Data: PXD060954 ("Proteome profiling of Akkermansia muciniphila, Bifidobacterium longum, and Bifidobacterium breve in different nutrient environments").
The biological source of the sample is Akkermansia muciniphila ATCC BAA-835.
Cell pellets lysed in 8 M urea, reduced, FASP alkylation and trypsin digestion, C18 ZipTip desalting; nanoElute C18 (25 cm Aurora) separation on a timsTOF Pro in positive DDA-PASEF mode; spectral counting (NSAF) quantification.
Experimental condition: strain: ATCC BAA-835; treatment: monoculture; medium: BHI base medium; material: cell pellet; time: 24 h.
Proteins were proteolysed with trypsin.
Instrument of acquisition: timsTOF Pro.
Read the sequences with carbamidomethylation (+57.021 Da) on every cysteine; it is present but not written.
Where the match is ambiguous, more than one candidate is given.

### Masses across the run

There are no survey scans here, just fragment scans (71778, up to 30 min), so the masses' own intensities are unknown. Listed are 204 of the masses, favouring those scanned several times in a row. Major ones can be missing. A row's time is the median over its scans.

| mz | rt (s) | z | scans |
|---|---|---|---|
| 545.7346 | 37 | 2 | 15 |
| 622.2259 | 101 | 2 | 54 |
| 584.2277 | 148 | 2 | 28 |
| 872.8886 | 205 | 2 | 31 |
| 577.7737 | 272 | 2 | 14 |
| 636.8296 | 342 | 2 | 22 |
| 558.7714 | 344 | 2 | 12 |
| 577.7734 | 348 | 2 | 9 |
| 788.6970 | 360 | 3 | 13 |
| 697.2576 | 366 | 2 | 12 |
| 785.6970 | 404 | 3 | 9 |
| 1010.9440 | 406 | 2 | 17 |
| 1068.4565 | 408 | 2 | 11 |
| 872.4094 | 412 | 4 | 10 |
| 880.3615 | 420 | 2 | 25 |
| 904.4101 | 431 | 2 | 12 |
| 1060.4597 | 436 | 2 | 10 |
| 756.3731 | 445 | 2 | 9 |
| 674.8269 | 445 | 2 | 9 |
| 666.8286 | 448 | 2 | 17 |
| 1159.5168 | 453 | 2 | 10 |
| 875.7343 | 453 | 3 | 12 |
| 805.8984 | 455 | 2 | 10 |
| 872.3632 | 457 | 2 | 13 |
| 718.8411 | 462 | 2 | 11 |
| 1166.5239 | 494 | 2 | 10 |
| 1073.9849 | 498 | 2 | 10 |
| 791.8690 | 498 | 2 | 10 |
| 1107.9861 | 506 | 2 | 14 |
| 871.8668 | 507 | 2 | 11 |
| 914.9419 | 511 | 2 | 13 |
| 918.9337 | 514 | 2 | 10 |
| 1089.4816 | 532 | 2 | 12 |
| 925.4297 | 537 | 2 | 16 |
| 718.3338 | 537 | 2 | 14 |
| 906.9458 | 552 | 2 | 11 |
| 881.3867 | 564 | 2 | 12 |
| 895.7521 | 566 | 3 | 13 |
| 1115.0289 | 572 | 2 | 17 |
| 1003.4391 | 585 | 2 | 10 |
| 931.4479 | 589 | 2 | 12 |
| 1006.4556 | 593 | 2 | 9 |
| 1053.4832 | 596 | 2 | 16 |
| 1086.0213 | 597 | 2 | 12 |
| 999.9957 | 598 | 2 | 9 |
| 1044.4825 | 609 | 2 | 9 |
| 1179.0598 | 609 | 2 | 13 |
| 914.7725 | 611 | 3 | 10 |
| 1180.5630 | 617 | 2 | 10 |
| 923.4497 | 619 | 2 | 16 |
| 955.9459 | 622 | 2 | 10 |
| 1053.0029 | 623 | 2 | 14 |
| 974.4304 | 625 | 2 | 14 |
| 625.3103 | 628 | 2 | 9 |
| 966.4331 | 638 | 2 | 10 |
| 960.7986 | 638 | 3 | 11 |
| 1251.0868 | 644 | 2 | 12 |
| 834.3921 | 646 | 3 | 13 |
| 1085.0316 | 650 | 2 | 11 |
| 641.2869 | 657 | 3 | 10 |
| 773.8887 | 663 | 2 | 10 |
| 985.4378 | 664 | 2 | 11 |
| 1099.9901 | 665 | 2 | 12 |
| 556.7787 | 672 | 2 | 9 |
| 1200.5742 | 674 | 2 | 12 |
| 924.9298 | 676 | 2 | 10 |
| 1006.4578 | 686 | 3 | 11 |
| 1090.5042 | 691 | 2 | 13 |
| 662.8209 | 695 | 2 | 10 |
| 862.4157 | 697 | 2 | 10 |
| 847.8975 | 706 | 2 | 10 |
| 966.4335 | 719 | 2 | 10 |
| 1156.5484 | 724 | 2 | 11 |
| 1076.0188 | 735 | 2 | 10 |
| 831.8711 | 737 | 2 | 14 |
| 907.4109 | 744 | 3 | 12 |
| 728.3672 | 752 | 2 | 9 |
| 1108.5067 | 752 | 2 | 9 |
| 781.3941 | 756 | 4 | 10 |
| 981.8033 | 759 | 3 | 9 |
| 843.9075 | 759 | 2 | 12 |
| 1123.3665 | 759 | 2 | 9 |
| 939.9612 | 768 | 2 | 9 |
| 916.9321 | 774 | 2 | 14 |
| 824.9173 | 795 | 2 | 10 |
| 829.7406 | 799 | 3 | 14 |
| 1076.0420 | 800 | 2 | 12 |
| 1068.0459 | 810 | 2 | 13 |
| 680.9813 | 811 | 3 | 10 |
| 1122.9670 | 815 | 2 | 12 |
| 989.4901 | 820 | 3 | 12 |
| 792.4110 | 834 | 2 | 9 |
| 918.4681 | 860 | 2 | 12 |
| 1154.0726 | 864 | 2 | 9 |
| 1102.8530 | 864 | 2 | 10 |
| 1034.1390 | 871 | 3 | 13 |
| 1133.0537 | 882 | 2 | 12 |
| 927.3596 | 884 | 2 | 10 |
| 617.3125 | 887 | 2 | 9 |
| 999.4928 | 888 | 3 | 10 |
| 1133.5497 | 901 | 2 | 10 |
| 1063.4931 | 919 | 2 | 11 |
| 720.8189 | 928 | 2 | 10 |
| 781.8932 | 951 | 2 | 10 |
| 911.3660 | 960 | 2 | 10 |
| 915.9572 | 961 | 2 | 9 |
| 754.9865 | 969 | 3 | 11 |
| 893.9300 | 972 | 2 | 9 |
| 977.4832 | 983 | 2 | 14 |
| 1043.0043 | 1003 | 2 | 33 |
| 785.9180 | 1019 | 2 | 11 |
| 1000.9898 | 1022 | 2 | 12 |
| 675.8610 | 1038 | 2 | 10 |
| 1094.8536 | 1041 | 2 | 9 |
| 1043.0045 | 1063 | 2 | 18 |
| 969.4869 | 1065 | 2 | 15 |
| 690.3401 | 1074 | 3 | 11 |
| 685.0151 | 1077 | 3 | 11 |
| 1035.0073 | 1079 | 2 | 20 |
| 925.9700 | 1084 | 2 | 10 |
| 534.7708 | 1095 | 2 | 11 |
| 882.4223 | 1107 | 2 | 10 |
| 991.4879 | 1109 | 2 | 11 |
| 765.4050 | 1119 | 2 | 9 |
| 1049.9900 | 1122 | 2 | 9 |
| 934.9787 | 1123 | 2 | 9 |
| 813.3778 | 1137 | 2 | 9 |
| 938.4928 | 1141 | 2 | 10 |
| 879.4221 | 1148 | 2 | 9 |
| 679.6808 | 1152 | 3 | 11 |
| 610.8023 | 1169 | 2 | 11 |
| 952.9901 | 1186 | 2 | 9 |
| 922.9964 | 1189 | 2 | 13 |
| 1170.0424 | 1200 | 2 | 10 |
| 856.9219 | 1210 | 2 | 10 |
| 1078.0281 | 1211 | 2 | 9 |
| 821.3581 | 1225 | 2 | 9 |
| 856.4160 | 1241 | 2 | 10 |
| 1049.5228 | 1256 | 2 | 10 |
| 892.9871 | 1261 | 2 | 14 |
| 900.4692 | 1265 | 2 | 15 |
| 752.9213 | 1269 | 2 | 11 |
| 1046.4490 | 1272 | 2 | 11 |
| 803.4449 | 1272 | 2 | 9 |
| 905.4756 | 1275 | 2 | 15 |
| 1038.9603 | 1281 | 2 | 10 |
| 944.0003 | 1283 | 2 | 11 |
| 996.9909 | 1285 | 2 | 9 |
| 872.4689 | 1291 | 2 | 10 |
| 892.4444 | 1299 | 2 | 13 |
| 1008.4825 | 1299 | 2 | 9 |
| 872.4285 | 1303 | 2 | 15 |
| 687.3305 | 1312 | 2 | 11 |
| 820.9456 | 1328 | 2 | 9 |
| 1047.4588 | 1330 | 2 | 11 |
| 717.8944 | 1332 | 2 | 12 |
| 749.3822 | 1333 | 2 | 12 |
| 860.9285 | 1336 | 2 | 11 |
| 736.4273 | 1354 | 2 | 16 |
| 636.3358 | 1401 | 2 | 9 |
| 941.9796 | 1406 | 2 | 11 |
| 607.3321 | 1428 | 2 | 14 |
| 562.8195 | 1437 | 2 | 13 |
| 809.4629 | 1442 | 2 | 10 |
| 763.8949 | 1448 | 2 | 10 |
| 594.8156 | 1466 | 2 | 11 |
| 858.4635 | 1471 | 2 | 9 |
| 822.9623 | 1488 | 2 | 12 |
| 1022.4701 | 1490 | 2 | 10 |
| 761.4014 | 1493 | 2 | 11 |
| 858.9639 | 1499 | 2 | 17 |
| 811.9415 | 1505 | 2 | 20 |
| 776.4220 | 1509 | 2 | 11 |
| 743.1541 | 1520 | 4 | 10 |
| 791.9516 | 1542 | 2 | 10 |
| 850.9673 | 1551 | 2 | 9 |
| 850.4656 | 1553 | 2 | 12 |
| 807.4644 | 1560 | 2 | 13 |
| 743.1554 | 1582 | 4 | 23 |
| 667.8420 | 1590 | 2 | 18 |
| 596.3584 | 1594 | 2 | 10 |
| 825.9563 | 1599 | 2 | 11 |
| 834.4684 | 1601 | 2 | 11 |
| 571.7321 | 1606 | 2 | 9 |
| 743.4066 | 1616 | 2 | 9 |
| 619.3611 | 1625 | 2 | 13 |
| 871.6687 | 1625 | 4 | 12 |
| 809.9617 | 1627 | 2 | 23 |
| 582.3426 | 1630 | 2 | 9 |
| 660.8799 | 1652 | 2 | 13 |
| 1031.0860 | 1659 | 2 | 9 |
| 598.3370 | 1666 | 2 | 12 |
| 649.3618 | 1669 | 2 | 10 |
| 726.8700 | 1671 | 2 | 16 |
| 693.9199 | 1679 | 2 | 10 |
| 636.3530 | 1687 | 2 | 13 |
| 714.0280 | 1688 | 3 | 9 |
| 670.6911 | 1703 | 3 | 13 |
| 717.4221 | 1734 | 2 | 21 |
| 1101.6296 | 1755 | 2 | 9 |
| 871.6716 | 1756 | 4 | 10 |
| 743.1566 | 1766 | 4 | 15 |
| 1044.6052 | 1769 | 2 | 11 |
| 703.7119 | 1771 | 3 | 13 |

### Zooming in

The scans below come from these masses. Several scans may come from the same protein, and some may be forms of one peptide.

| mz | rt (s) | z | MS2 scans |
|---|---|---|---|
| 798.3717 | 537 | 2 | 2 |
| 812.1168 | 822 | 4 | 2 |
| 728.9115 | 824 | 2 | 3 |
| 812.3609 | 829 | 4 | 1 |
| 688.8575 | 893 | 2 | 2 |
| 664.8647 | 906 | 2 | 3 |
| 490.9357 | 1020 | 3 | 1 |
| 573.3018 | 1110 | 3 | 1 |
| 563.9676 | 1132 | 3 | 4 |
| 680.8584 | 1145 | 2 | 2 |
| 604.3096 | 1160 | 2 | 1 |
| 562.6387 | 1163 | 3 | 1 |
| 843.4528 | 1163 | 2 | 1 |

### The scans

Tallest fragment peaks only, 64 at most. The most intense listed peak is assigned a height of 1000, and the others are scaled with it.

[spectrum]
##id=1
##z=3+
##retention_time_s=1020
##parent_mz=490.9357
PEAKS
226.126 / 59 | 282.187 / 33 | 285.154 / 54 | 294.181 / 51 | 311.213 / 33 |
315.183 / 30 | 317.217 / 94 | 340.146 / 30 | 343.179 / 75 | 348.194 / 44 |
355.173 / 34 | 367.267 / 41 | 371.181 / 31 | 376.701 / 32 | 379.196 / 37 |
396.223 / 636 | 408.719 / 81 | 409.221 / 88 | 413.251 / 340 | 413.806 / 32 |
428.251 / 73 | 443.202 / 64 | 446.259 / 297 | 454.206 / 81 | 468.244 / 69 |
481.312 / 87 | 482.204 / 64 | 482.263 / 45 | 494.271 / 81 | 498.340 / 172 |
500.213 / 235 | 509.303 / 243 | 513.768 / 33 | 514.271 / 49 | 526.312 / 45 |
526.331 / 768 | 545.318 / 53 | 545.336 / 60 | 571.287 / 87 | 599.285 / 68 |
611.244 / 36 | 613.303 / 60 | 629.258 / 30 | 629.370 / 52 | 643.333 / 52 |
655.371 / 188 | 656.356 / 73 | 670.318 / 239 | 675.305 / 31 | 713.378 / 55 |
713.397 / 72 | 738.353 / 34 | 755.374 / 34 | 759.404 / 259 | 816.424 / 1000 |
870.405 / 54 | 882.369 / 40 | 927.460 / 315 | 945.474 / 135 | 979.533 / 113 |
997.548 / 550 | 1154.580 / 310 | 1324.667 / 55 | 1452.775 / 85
Interpretation: KGINLEGMT(-h2o)VEVAK (confidence 0.80)
Assignments: 285.154 = internal-GIN, 317.217 = y3, 348.194 = b7-NH3²⁺, 396.223 = b4-NH3, 408.719 = y8²⁺, 413.251 = b4, 428.251 = y4-H2O, 446.259 = y4, 498.340 = a5, 509.303 = b5-NH3, 526.331 = b5, 545.336 = y5, 643.333 = y12²⁺, 655.371 = b6, 759.404 = y7, 816.424 = y8, 927.460 = y9-H2O, 945.474 = y9, 1154.580 = b11, 1324.667 = b13

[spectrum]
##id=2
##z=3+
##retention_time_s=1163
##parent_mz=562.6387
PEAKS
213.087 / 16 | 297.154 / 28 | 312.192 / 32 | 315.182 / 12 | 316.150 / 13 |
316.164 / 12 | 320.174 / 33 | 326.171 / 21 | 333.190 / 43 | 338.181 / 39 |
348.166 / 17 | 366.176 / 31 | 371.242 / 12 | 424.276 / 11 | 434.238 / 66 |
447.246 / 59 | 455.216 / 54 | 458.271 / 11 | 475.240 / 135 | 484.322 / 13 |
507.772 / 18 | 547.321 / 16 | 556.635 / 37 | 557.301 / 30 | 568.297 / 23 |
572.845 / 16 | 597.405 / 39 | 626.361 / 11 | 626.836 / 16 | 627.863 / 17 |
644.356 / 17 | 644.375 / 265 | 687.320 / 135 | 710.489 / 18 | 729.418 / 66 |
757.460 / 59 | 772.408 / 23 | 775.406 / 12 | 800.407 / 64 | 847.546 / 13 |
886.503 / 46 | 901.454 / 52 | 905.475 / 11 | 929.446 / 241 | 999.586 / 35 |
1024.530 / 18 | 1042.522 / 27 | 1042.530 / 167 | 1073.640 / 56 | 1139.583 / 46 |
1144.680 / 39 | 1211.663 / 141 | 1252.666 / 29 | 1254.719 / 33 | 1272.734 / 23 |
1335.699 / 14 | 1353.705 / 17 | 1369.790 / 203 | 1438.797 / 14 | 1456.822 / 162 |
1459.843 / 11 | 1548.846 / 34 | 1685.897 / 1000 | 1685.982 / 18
Interpretation: HSLHPDIEIPITWK (confidence 0.99)
Assignments: 213.087 = internal-PD, 312.192 = internal-PIT, 315.182 = y2-H2O, 316.164 = y2-NH3, 320.174 = b3-H2O, 326.171 = internal-PDI, 333.190 = y2, 338.181 = b3, 434.238 = y3, 447.246 = a4, 455.216 = internal-PDIE, 475.240 = b4, 547.321 = y4, 556.635 = precursor-H2O³⁺, 568.297 = internal-PDIEI, 626.361 = y5-H2O, 626.836 = b11²⁺, 644.375 = y5, 687.320 = b6, 757.460 = y6, 772.408 = a7, 800.407 = b7, 886.503 = y7, 901.454 = a8, 929.446 = b8, 999.586 = y8, 1042.530 = b9, 1139.583 = b10, 1211.663 = y10, 1252.666 = b11, 1335.699 = b12-H2O, 1353.705 = b12, 1548.846 = y13, 1685.897 = precursor
Probable second peptide in the scan: DISPQAPEHLLLVPR (3+, m/z 562.32): 316.150 = b3, 371.242 = y3, 484.322 = y4, 597.405 = y5, 710.489 = y6, 847.546 = y7, 1073.640 = y9, 1144.680 = y10, 1272.734 = y11, 1369.790 = y12, 1456.822 = y13

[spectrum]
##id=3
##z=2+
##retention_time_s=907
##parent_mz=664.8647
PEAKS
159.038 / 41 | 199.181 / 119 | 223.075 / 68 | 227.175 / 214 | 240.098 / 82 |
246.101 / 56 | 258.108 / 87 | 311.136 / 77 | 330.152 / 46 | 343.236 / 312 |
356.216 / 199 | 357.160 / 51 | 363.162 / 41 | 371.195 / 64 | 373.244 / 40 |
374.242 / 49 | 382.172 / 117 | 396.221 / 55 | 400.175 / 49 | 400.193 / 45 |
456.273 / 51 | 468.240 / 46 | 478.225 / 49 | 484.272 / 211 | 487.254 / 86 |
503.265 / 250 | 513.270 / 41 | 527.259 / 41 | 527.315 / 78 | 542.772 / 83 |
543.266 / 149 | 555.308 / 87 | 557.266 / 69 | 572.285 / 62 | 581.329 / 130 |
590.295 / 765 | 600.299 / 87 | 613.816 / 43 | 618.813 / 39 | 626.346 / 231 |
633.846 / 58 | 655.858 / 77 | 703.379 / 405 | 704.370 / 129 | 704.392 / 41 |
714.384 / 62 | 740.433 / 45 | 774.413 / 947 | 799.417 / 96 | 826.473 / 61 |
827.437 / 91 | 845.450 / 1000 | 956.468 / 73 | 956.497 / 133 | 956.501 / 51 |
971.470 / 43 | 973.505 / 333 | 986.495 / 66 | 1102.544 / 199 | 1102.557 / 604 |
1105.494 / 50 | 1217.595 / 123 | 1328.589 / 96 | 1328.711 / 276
Interpretation: LLEQAALSCPVK (confidence 0.99)
Assignments: 199.181 = a2, 227.175 = b2, 240.098 = internal-EQ-H2O, 258.108 = internal-EQ, 343.236 = y3, 356.216 = b3, 357.160 = internal-CPV, 484.272 = b4, 487.254 = y9²⁺, 503.265 = y4, 527.315 = a5, 542.772 = y10-H2O²⁺, 543.266 = y10-NH3²⁺, 555.308 = b5, 572.285 = y5-H2O, 590.295 = y5, 626.346 = b6, 655.858 = precursor-H2O²⁺, 703.379 = y6, 774.413 = y7, 826.473 = b8, 827.437 = y8-H2O, 845.450 = y8, 956.497 = y9-NH3, 973.505 = y9, 986.495 = b9, 1102.557 = y10, 1328.711 = precursor

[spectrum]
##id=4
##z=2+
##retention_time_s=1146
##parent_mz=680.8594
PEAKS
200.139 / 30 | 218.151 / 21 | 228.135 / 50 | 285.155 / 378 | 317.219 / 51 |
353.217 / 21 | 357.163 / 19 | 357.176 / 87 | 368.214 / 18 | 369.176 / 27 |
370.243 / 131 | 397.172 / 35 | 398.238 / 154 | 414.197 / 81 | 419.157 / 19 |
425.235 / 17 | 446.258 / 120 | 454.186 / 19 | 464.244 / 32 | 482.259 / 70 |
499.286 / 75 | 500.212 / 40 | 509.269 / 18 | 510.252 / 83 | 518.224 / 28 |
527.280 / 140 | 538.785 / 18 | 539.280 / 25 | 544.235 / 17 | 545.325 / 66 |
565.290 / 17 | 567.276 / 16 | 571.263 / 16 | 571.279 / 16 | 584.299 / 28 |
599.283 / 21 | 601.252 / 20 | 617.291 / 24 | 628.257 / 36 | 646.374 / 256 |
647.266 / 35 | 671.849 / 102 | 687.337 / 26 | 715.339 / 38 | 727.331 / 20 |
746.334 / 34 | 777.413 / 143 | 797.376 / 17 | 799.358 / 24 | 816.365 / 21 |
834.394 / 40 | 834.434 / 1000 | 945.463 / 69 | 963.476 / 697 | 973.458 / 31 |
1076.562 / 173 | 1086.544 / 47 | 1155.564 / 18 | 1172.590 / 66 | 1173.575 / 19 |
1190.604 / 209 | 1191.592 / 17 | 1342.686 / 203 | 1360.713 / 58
Interpretation: GINLEGMTVEVAK (confidence 0.99)
Assignments: 200.139 = y2-H2O, 218.151 = y2, 228.135 = internal-IN, 285.155 = b3, 317.219 = y3, 357.176 = internal-NLE, 370.243 = a4, 398.238 = b4, 414.197 = internal-NLEG, 419.157 = internal-EGMT, 446.258 = y4, 499.286 = a5, 509.269 = b5-H2O, 510.252 = b5-NH3, 527.280 = b5, 538.785 = y10²⁺, 545.325 = y5, 567.276 = b6-NH3, 584.299 = b6, 646.374 = y6, 671.849 = precursor-H2O²⁺, 715.339 = b7, 777.413 = y7, 799.358 = b8-NH3, 834.434 = y8, 945.463 = y9-H2O, 963.476 = y9, 1076.562 = y10, 1172.590 = y11-H2O, 1173.575 = y11-NH3, 1190.604 = y11, 1360.713 = precursor

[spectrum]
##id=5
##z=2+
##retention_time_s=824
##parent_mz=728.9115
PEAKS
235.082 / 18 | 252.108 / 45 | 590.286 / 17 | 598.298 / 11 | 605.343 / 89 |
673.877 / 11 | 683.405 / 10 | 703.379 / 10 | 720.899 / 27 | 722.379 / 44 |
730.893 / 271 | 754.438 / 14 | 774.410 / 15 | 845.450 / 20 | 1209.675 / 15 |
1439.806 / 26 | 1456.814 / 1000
Compared with scan 3, this peptide measures about 128.09 Da heavier. Shared peaks include that scan's y5, y6, y7 and y8. Shifted by that mass: scan 3's b5 to 683.405 (b6 here), b6 to 754.438 (b7 here).
Interpretation: KLLEQAALSCPVK (confidence 0.90)
Assignments: 590.286 = y5, 683.405 = b6, 703.379 = y6, 754.438 = b7, 774.410 = y7, 845.450 = y8, 1456.814 = precursor

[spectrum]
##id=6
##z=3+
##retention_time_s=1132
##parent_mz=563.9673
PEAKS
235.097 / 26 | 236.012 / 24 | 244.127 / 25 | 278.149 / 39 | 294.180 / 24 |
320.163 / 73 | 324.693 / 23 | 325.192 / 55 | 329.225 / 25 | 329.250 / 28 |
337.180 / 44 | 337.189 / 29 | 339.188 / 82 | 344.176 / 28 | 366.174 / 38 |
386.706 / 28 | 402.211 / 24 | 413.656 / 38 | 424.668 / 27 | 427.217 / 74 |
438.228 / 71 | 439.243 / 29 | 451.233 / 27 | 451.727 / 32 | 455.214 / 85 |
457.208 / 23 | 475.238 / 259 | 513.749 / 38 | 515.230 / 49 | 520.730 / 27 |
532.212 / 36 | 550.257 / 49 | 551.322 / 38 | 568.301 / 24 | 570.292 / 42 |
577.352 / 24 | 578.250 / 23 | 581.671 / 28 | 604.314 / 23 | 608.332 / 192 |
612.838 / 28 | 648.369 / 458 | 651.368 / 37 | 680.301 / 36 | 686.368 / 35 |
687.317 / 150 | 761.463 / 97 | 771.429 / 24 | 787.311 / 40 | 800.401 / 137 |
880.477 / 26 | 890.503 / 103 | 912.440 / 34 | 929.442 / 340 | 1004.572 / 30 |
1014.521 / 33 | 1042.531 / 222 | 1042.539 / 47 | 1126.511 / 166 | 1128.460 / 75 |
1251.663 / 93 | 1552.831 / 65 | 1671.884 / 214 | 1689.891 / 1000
Relative to scan 2, this peptide measures about 3.99 Da heavier. The peaks in common include scan 2's b4, b6, b7, b8 and b9. Shifted by that mass: that scan's y3 to 438.228, y5 to 648.369, y7 to 890.503, y13 to 1552.831.
Interpretation: HSLHPDIEIPITW(kyn)K (confidence 0.90)
Assignments: 320.163 = y2-NH3, 337.189 = y2, 438.228 = y3, 455.214 = internal-PDIE, 475.238 = b4, 551.322 = y4, 570.292 = b10²⁺, 608.332 = y10²⁺, 648.369 = y5, 687.317 = b6, 800.401 = b7, 890.503 = y7, 929.442 = b8, 1042.531 = b9, 1552.831 = y13, 1689.891 = precursor

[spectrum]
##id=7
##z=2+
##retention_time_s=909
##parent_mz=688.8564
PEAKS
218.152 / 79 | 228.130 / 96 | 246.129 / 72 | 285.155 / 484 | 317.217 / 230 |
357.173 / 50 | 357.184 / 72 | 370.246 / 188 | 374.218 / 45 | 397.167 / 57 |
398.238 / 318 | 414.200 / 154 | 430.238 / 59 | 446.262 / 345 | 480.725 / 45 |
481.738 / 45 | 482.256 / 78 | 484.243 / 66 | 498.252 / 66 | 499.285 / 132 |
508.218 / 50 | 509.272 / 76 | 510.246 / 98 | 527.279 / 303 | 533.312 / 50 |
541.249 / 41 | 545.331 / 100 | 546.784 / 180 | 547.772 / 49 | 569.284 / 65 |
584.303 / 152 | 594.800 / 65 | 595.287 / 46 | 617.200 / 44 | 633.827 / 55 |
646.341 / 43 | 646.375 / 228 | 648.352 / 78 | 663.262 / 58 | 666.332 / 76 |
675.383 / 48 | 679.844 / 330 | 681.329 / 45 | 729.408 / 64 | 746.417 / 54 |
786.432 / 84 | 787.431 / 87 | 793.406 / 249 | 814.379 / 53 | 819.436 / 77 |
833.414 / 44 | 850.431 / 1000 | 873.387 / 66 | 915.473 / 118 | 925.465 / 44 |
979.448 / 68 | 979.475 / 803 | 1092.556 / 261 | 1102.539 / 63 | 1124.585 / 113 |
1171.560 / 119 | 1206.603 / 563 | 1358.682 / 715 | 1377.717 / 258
Compared with scan 4, the neutral mass is about 15.99 Da heavier. The peaks in common include scan 4's b4, b5, b6, y2, y3, y4, y5 and y6. Moved by the same mass, divided by the ion's charge: scan 4's y7 to 793.406, y8 to 850.431, y9 to 979.475, y10 to 1092.556, y10²⁺ to 546.784.
Interpretation: GINLEGM(ox)TVEVAK (confidence 0.99)
Assignments: 218.152 = y2, 285.155 = b3, 317.217 = y3, 357.173 = internal-NLE, 370.246 = a4, 398.238 = b4, 414.200 = internal-NLEG, 446.262 = y4, 499.285 = a5, 509.272 = b5-H2O, 527.279 = b5, 545.331 = y5, 546.784 = y10²⁺, 584.303 = b6, 594.800 = y11-H2O²⁺, 595.287 = y11-NH3²⁺, 646.375 = y6, 679.844 = precursor-H2O²⁺, 729.408 = y7-CH4SO, 786.432 = y8-CH4SO, 793.406 = y7, 814.379 = b8-H2O, 833.414 = y8-NH3, 850.431 = y8, 915.473 = y9-CH4SO, 979.475 = y9, 1092.556 = y10, 1206.603 = y11

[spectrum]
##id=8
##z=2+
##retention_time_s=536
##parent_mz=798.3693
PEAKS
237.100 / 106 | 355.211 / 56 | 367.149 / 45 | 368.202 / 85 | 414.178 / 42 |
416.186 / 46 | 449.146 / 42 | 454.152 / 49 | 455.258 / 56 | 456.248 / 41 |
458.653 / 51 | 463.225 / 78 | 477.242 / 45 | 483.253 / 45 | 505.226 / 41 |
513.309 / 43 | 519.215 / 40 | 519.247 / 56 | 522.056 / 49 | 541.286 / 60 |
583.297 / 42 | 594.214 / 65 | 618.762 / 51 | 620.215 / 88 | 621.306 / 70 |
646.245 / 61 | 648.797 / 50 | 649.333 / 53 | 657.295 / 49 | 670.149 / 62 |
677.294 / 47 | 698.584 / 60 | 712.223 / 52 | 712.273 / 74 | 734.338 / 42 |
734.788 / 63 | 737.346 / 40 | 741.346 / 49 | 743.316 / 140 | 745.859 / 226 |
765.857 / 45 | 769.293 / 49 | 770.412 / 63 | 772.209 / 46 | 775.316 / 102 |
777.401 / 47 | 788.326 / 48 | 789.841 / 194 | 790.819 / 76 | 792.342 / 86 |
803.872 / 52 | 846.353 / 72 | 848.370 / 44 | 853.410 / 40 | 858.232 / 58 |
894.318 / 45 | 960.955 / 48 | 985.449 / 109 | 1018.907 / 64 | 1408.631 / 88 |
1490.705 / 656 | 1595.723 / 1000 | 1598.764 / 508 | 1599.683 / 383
Interpretation: no reliable match

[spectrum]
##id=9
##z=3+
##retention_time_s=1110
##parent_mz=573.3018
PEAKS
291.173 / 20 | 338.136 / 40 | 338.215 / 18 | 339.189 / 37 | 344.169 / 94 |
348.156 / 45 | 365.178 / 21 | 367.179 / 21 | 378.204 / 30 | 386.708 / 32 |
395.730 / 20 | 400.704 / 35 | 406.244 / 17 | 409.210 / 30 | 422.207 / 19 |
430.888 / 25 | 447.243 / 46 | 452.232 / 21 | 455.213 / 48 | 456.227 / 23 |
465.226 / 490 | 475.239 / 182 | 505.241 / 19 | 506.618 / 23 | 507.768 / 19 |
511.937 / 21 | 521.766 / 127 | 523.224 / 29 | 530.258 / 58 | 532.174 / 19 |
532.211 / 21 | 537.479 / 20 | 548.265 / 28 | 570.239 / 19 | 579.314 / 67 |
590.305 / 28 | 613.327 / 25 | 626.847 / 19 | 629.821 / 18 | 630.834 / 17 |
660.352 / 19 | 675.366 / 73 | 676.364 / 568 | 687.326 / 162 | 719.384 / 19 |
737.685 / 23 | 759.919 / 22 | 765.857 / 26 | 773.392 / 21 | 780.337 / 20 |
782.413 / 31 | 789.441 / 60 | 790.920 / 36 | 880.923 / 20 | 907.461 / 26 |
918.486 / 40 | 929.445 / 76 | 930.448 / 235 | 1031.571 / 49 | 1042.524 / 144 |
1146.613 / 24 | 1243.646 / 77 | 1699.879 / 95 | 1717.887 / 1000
Against scan 2, this peptide measures about 31.99 Da heavier. Recurring here: that scan's b4, b6, b8, b9 and b11²⁺. Moved by the same mass: that scan's y2 to 365.178, y4 to 579.314, y5 to 676.364, y6 to 789.441, y7 to 918.486.
Interpretation: HSLHPDIEIPITW(diox)K (confidence 0.90)
Assignments: 344.169 = b6²⁺, 348.156 = y2-NH3, 365.178 = y2, 386.708 = y6-NH3²⁺, 400.704 = b7²⁺, 447.243 = a4, 455.213 = internal-PDIE, 456.227 = b8-H2O²⁺, 465.226 = b8²⁺, 475.239 = b4, 521.766 = b9²⁺, 530.258 = internal-PITW(diox), 579.314 = y4, 613.327 = y10-H2O²⁺, 626.847 = b11²⁺, 676.364 = y5, 687.326 = b6, 782.413 = y13-NH3²⁺, 789.441 = y6, 790.920 = y13²⁺, 918.486 = y7, 929.445 = b8, 1031.571 = y8, 1042.524 = b9, 1146.613 = y9, 1243.646 = y10, 1717.887 = precursor

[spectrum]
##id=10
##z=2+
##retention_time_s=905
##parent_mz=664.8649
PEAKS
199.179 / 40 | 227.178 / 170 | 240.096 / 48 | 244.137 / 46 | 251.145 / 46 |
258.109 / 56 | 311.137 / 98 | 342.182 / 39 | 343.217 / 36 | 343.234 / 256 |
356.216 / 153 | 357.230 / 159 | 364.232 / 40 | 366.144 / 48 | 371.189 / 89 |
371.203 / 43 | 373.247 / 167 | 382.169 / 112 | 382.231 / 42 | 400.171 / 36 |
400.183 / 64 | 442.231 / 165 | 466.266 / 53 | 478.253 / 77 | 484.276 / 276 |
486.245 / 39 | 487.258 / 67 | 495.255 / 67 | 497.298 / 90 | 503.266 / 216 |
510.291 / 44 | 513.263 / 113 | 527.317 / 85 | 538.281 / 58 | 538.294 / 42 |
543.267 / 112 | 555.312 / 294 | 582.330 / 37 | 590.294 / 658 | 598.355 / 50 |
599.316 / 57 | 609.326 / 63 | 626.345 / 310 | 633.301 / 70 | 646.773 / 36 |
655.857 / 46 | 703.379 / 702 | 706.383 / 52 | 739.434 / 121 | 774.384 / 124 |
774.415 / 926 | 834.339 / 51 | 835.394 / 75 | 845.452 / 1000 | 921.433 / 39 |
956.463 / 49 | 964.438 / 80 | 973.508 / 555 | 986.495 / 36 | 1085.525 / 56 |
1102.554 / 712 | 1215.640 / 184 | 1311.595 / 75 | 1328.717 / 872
The same precursor as scan 3 and at about the same time. Shared peaks include that scan's y4, y5, y6, y7, y8, y9, y9²⁺ and y10.
Interpretation: LLEQAALSCPVK (confidence 0.99)
Assignments: 199.179 = a2, 227.178 = b2, 240.096 = internal-EQ-H2O, 258.109 = internal-EQ, 343.234 = y3, 356.216 = b3, 371.189 = internal-LEQ, 400.183 = internal-EQAA, 442.231 = internal-LEQA, 466.266 = b4-H2O, 478.253 = y9-H2O²⁺, 484.276 = b4, 487.258 = y9²⁺, 503.266 = y4, 527.317 = a5, 538.281 = b5-NH3, 543.267 = y10-NH3²⁺, 555.312 = b5, 590.294 = y5, 598.355 = a6, 599.316 = y11-H2O²⁺, 609.326 = b6-NH3, 626.345 = b6, 655.857 = precursor-H2O²⁺, 703.379 = y6, 739.434 = b7, 774.415 = y7, 845.452 = y8, 973.508 = y9, 986.495 = b9, 1085.525 = y10-NH3, 1102.554 = y10, 1215.640 = y11, 1328.717 = precursor

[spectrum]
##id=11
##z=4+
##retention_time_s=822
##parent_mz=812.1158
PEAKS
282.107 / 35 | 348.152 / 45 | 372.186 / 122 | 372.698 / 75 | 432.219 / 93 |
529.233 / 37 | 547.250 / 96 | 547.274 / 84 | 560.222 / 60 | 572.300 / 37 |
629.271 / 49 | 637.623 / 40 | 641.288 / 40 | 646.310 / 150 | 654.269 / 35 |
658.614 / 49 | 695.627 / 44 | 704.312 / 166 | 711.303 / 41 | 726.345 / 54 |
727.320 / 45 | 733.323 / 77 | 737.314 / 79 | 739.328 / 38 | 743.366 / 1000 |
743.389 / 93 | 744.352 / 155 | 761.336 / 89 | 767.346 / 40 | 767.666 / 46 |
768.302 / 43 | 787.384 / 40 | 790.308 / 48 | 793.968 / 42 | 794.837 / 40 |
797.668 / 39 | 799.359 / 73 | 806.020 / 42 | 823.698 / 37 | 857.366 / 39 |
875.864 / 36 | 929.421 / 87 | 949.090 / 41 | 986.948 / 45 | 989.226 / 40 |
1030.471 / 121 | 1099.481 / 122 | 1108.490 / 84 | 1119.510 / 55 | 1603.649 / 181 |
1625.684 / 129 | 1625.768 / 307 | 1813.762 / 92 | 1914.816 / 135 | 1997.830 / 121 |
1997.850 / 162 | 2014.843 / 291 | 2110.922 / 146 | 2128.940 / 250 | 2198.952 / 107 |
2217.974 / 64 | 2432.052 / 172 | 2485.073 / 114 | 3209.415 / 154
Interpretation: TTYEGGLHCSMVHEPSGATLSTDAPVDNNGK (confidence 0.90)
Assignments: 348.152 = b3-H2O, 372.186 = y7²⁺, 432.219 = y4, 529.233 = y5-H2O, 547.250 = y5, 646.310 = y6, 726.345 = y7-NH3, 737.314 = b13²⁺, 739.328 = b21³⁺, 743.366 = y7, 929.421 = y9, 1030.471 = y10, 1108.490 = b21²⁺, 1625.768 = y17-H2O, 1914.816 = b18, 1997.850 = b19-H2O, 2110.922 = b20-H2O, 2128.940 = b20, 2432.052 = b23, 2485.073 = b24-H2O

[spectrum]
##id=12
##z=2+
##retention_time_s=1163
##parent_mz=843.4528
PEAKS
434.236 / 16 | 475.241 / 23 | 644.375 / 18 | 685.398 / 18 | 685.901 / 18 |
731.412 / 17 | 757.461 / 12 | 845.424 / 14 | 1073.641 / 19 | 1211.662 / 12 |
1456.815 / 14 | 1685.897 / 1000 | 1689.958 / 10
Same neutral mass as scan 2, at another charge and at about the same time. Shared peaks include scan 2's b4, y3, y5, y6 and y10.
Interpretation: HSLHPDIEIPITWK (confidence 0.90)
Assignments: 434.236 = y3, 475.241 = b4, 644.375 = y5, 731.412 = y12²⁺, 757.461 = y6, 1211.662 = y10, 1685.897 = precursor

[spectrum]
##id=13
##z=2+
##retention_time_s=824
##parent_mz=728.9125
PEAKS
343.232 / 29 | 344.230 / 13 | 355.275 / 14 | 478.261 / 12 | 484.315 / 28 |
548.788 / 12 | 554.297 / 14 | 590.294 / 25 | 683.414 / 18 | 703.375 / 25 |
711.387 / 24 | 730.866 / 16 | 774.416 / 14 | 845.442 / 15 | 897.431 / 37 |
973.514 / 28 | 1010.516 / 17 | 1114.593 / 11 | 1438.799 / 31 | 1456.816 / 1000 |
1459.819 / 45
Same precursor as scan 5 and at about the same time. Shared peaks include that scan's b6, y5, y6, y7 and y8.
Interpretation: KLLEQAALSCPVK (confidence 0.99)
Assignments: 343.232 = y3, 355.275 = b3, 478.261 = y9-H2O²⁺, 484.315 = b4, 548.788 = b10-H2O²⁺, 590.294 = y5, 683.414 = b6, 703.375 = y6, 774.416 = y7, 845.442 = y8, 973.514 = y9, 1114.593 = b10, 1456.816 = precursor

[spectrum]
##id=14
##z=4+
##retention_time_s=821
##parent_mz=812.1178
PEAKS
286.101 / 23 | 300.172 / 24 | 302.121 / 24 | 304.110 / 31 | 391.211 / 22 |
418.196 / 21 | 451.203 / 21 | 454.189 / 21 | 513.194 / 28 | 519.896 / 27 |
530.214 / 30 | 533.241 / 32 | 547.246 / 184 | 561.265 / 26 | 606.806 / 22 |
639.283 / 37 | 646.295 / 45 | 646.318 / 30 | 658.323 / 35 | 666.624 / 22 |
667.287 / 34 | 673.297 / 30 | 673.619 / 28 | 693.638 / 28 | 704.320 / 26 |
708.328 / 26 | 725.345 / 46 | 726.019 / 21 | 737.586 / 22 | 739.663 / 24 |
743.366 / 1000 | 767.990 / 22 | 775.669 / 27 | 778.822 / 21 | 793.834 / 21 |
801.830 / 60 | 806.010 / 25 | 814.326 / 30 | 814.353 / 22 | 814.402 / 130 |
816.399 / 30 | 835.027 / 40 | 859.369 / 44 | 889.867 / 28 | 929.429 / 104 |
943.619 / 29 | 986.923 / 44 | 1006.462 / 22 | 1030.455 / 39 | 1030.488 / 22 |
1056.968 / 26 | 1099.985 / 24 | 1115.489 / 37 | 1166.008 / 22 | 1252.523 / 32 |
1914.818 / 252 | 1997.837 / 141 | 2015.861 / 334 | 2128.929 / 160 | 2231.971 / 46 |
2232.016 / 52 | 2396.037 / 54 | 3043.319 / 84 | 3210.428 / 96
The same precursor as scan 11 and at about the same time. The peaks in common include that scan's b18, b20, y5, y6, y7, y9 and y10.
Interpretation: TTYEGGLHCSMVHEPSGATLSTDAPVDNNGK (confidence 0.90)
Assignments: 530.214 = y5-NH3, 547.246 = y5, 606.806 = y12-H2O²⁺, 646.318 = y6, 704.320 = b7-H2O, 725.345 = y7-H2O, 743.366 = y7, 801.830 = b14²⁺, 814.402 = y8, 835.027 = b24³⁺, 929.429 = y9, 1030.488 = y10, 1914.818 = b18, 1997.837 = b19-H2O, 2015.861 = b19, 2128.929 = b20, 3043.319 = y29

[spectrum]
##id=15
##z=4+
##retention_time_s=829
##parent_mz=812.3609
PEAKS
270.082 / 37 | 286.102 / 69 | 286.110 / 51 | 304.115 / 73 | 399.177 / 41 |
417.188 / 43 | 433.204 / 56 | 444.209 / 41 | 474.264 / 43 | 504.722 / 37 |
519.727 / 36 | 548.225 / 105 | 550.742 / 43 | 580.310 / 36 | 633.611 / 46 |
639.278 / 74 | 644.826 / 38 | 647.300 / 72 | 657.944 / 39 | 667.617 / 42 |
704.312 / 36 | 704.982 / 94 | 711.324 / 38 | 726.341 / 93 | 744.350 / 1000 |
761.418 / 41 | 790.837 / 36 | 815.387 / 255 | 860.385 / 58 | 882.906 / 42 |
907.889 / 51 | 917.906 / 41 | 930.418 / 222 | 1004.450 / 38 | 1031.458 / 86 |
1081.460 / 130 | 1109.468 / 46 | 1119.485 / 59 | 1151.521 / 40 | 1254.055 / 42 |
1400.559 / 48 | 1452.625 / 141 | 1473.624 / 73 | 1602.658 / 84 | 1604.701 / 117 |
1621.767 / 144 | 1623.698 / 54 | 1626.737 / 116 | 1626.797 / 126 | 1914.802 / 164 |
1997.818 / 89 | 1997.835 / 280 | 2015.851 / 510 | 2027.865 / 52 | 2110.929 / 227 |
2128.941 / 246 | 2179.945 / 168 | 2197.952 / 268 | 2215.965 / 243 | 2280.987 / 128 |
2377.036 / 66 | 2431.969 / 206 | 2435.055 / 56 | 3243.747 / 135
Compared with scan 14, this peptide measures about 0.97 Da heavier. Recurring here: scan 14's b18, b19 and b20. Shifted by that mass: scan 14's y5 to 548.225, y6 to 647.300, y7 to 744.350, y8 to 815.387, y9 to 930.418.
Interpretation: TTYEGGLHCSMVHEPSGATLSTDAPVDNN(deam)GK (confidence 0.75); or TTYEGGLHCSMVHEPSGATLSTDAPVDN(deam)NGK (confidence 0.15)
The fragments leave the site open.
Assignments under the best match: 286.102 = internal-STD-H2O, 304.115 = internal-STD, 433.204 = y4, 548.225 = y5, 550.742 = y11-H2O²⁺, 647.300 = y6, 704.312 = b7-H2O, 726.341 = y7-H2O, 744.350 = y7, 815.387 = y8, 930.418 = y9, 1031.458 = y10, 1254.055 = y24-H2O²⁺, 1473.624 = b13, 1602.658 = b14, 1626.737 = y17-H2O, 1914.802 = b18, 1997.835 = b19-H2O, 2015.851 = b19, 2110.929 = b20-H2O, 2128.941 = b20, 2197.952 = b21-H2O, 2215.965 = b21

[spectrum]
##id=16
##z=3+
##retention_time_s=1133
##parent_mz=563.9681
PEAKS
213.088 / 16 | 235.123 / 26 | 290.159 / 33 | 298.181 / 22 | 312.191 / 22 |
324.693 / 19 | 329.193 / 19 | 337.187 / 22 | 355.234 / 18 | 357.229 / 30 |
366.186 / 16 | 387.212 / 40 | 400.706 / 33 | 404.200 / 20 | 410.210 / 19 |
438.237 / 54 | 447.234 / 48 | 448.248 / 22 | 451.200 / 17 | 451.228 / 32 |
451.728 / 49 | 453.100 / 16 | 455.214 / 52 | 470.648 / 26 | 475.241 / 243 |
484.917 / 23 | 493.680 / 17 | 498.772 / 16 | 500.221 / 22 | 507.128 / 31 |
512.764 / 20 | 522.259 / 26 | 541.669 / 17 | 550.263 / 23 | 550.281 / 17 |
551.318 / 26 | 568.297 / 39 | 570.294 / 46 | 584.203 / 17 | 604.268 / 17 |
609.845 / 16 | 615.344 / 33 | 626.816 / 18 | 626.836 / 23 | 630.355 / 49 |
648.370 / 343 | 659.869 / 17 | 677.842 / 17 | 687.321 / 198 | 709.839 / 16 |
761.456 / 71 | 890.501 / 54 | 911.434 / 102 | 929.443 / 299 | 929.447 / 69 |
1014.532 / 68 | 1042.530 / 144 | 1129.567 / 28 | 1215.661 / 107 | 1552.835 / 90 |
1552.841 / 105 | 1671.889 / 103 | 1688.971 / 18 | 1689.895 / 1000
The same precursor as scan 6 and at about the same time. Recurring here: scan 6's b9, b10²⁺, y2, y3, y4, y5, y7 and y13.
Interpretation: HSLHPDIEIPITW(kyn)K (confidence 0.90)
Assignments: 213.088 = internal-PD, 312.191 = internal-PIT, 337.187 = y2, 400.706 = b7²⁺, 438.237 = y3, 455.214 = internal-PDIE, 475.241 = b4, 512.764 = b9-H2O²⁺, 551.318 = y4, 568.297 = internal-PDIEI, 570.294 = b10²⁺, 626.836 = b11²⁺, 630.355 = y5-H2O, 648.370 = y5, 687.321 = b6, 761.456 = y6, 890.501 = y7, 911.434 = b8-H2O, 929.447 = b8, 1014.532 = a9, 1042.530 = b9, 1215.661 = y10, 1552.835 = y13, 1689.895 = precursor

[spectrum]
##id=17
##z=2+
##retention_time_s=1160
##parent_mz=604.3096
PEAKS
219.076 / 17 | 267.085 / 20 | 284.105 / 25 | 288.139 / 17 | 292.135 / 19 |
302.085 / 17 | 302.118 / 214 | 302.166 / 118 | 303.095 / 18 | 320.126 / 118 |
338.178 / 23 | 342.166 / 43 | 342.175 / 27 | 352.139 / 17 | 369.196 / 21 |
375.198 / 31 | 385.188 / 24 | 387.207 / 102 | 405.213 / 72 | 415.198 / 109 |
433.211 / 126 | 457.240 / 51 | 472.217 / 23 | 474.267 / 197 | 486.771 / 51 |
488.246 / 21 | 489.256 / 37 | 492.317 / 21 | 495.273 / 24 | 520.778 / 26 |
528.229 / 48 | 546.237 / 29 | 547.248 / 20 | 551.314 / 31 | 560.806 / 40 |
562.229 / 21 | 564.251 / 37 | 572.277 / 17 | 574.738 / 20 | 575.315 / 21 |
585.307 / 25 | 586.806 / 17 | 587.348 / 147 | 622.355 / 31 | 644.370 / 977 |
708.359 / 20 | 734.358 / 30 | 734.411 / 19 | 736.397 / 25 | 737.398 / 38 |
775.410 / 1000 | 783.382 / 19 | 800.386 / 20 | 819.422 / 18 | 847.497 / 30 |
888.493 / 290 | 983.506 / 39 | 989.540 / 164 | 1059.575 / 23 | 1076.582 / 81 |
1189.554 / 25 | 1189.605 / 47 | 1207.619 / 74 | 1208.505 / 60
Interpretation: MSTIMGIVAER (confidence 0.99)
Assignments: 219.076 = b2, 292.135 = a3, 302.118 = b3-H2O, 320.126 = b3, 375.198 = y3, 405.213 = a4, 415.198 = b4-H2O, 433.211 = b4, 457.240 = y4-NH3, 474.267 = y4, 495.273 = y9²⁺, 546.237 = b5-H2O, 564.251 = b5, 587.348 = y5, 644.370 = y6, 734.358 = b7, 775.410 = y7, 888.493 = y8, 989.540 = y9, 1076.582 = y10, 1207.619 = precursor

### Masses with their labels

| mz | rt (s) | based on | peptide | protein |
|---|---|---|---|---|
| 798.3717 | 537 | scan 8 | unknown | - |
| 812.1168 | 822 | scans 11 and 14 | TTYEGGLHCSMVHEPSGATLSTDAPVDNNGK | OsmC family protein (B2UMX5) |
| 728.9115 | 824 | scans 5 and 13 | KLLEQAALSCPVK | OsmC family protein (B2UMX5) |
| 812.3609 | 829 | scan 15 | TTYEGGLHCSMVHEPSGATLSTDAPVDNN(deam)GK (site uncertain) | OsmC family protein (B2UMX5) |
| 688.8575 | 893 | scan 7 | GINLEGM(ox)TVEVAK | OsmC family protein (B2UMX5) |
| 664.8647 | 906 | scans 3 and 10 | LLEQAALSCPVK | OsmC family protein (B2UMX5) |
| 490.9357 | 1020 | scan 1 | KGINLEGMT(-h2o)VEVAK (uncertain) | OsmC family protein (B2UMX5), if the peptide is right |
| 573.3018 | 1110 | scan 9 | HSLHPDIEIPITW(diox)K | OsmC family protein (B2UMX5) |
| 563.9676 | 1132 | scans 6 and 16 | HSLHPDIEIPITW(kyn)K | OsmC family protein (B2UMX5) |
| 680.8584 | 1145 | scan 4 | GINLEGMTVEVAK | OsmC family protein (B2UMX5) |
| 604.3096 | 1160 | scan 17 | MSTIMGIVAER | OsmC family protein (B2UMX5) |
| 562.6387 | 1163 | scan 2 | HSLHPDIEIPITWK | OsmC family protein (B2UMX5) |
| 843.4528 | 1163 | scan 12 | HSLHPDIEIPITWK | OsmC family protein (B2UMX5) |

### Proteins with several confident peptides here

- Scans 2, 3, 4, 5, 6, 7, 9, 10, 11, 12, 13, 14, 15, 16 and 17: 6 peptides of OsmC family protein (Amuc_0342, B2UMX5). These scans cover residues 6-36, 54-64, 66-78 and 106-132 of its 135 residues. Scan 1 may belong here too.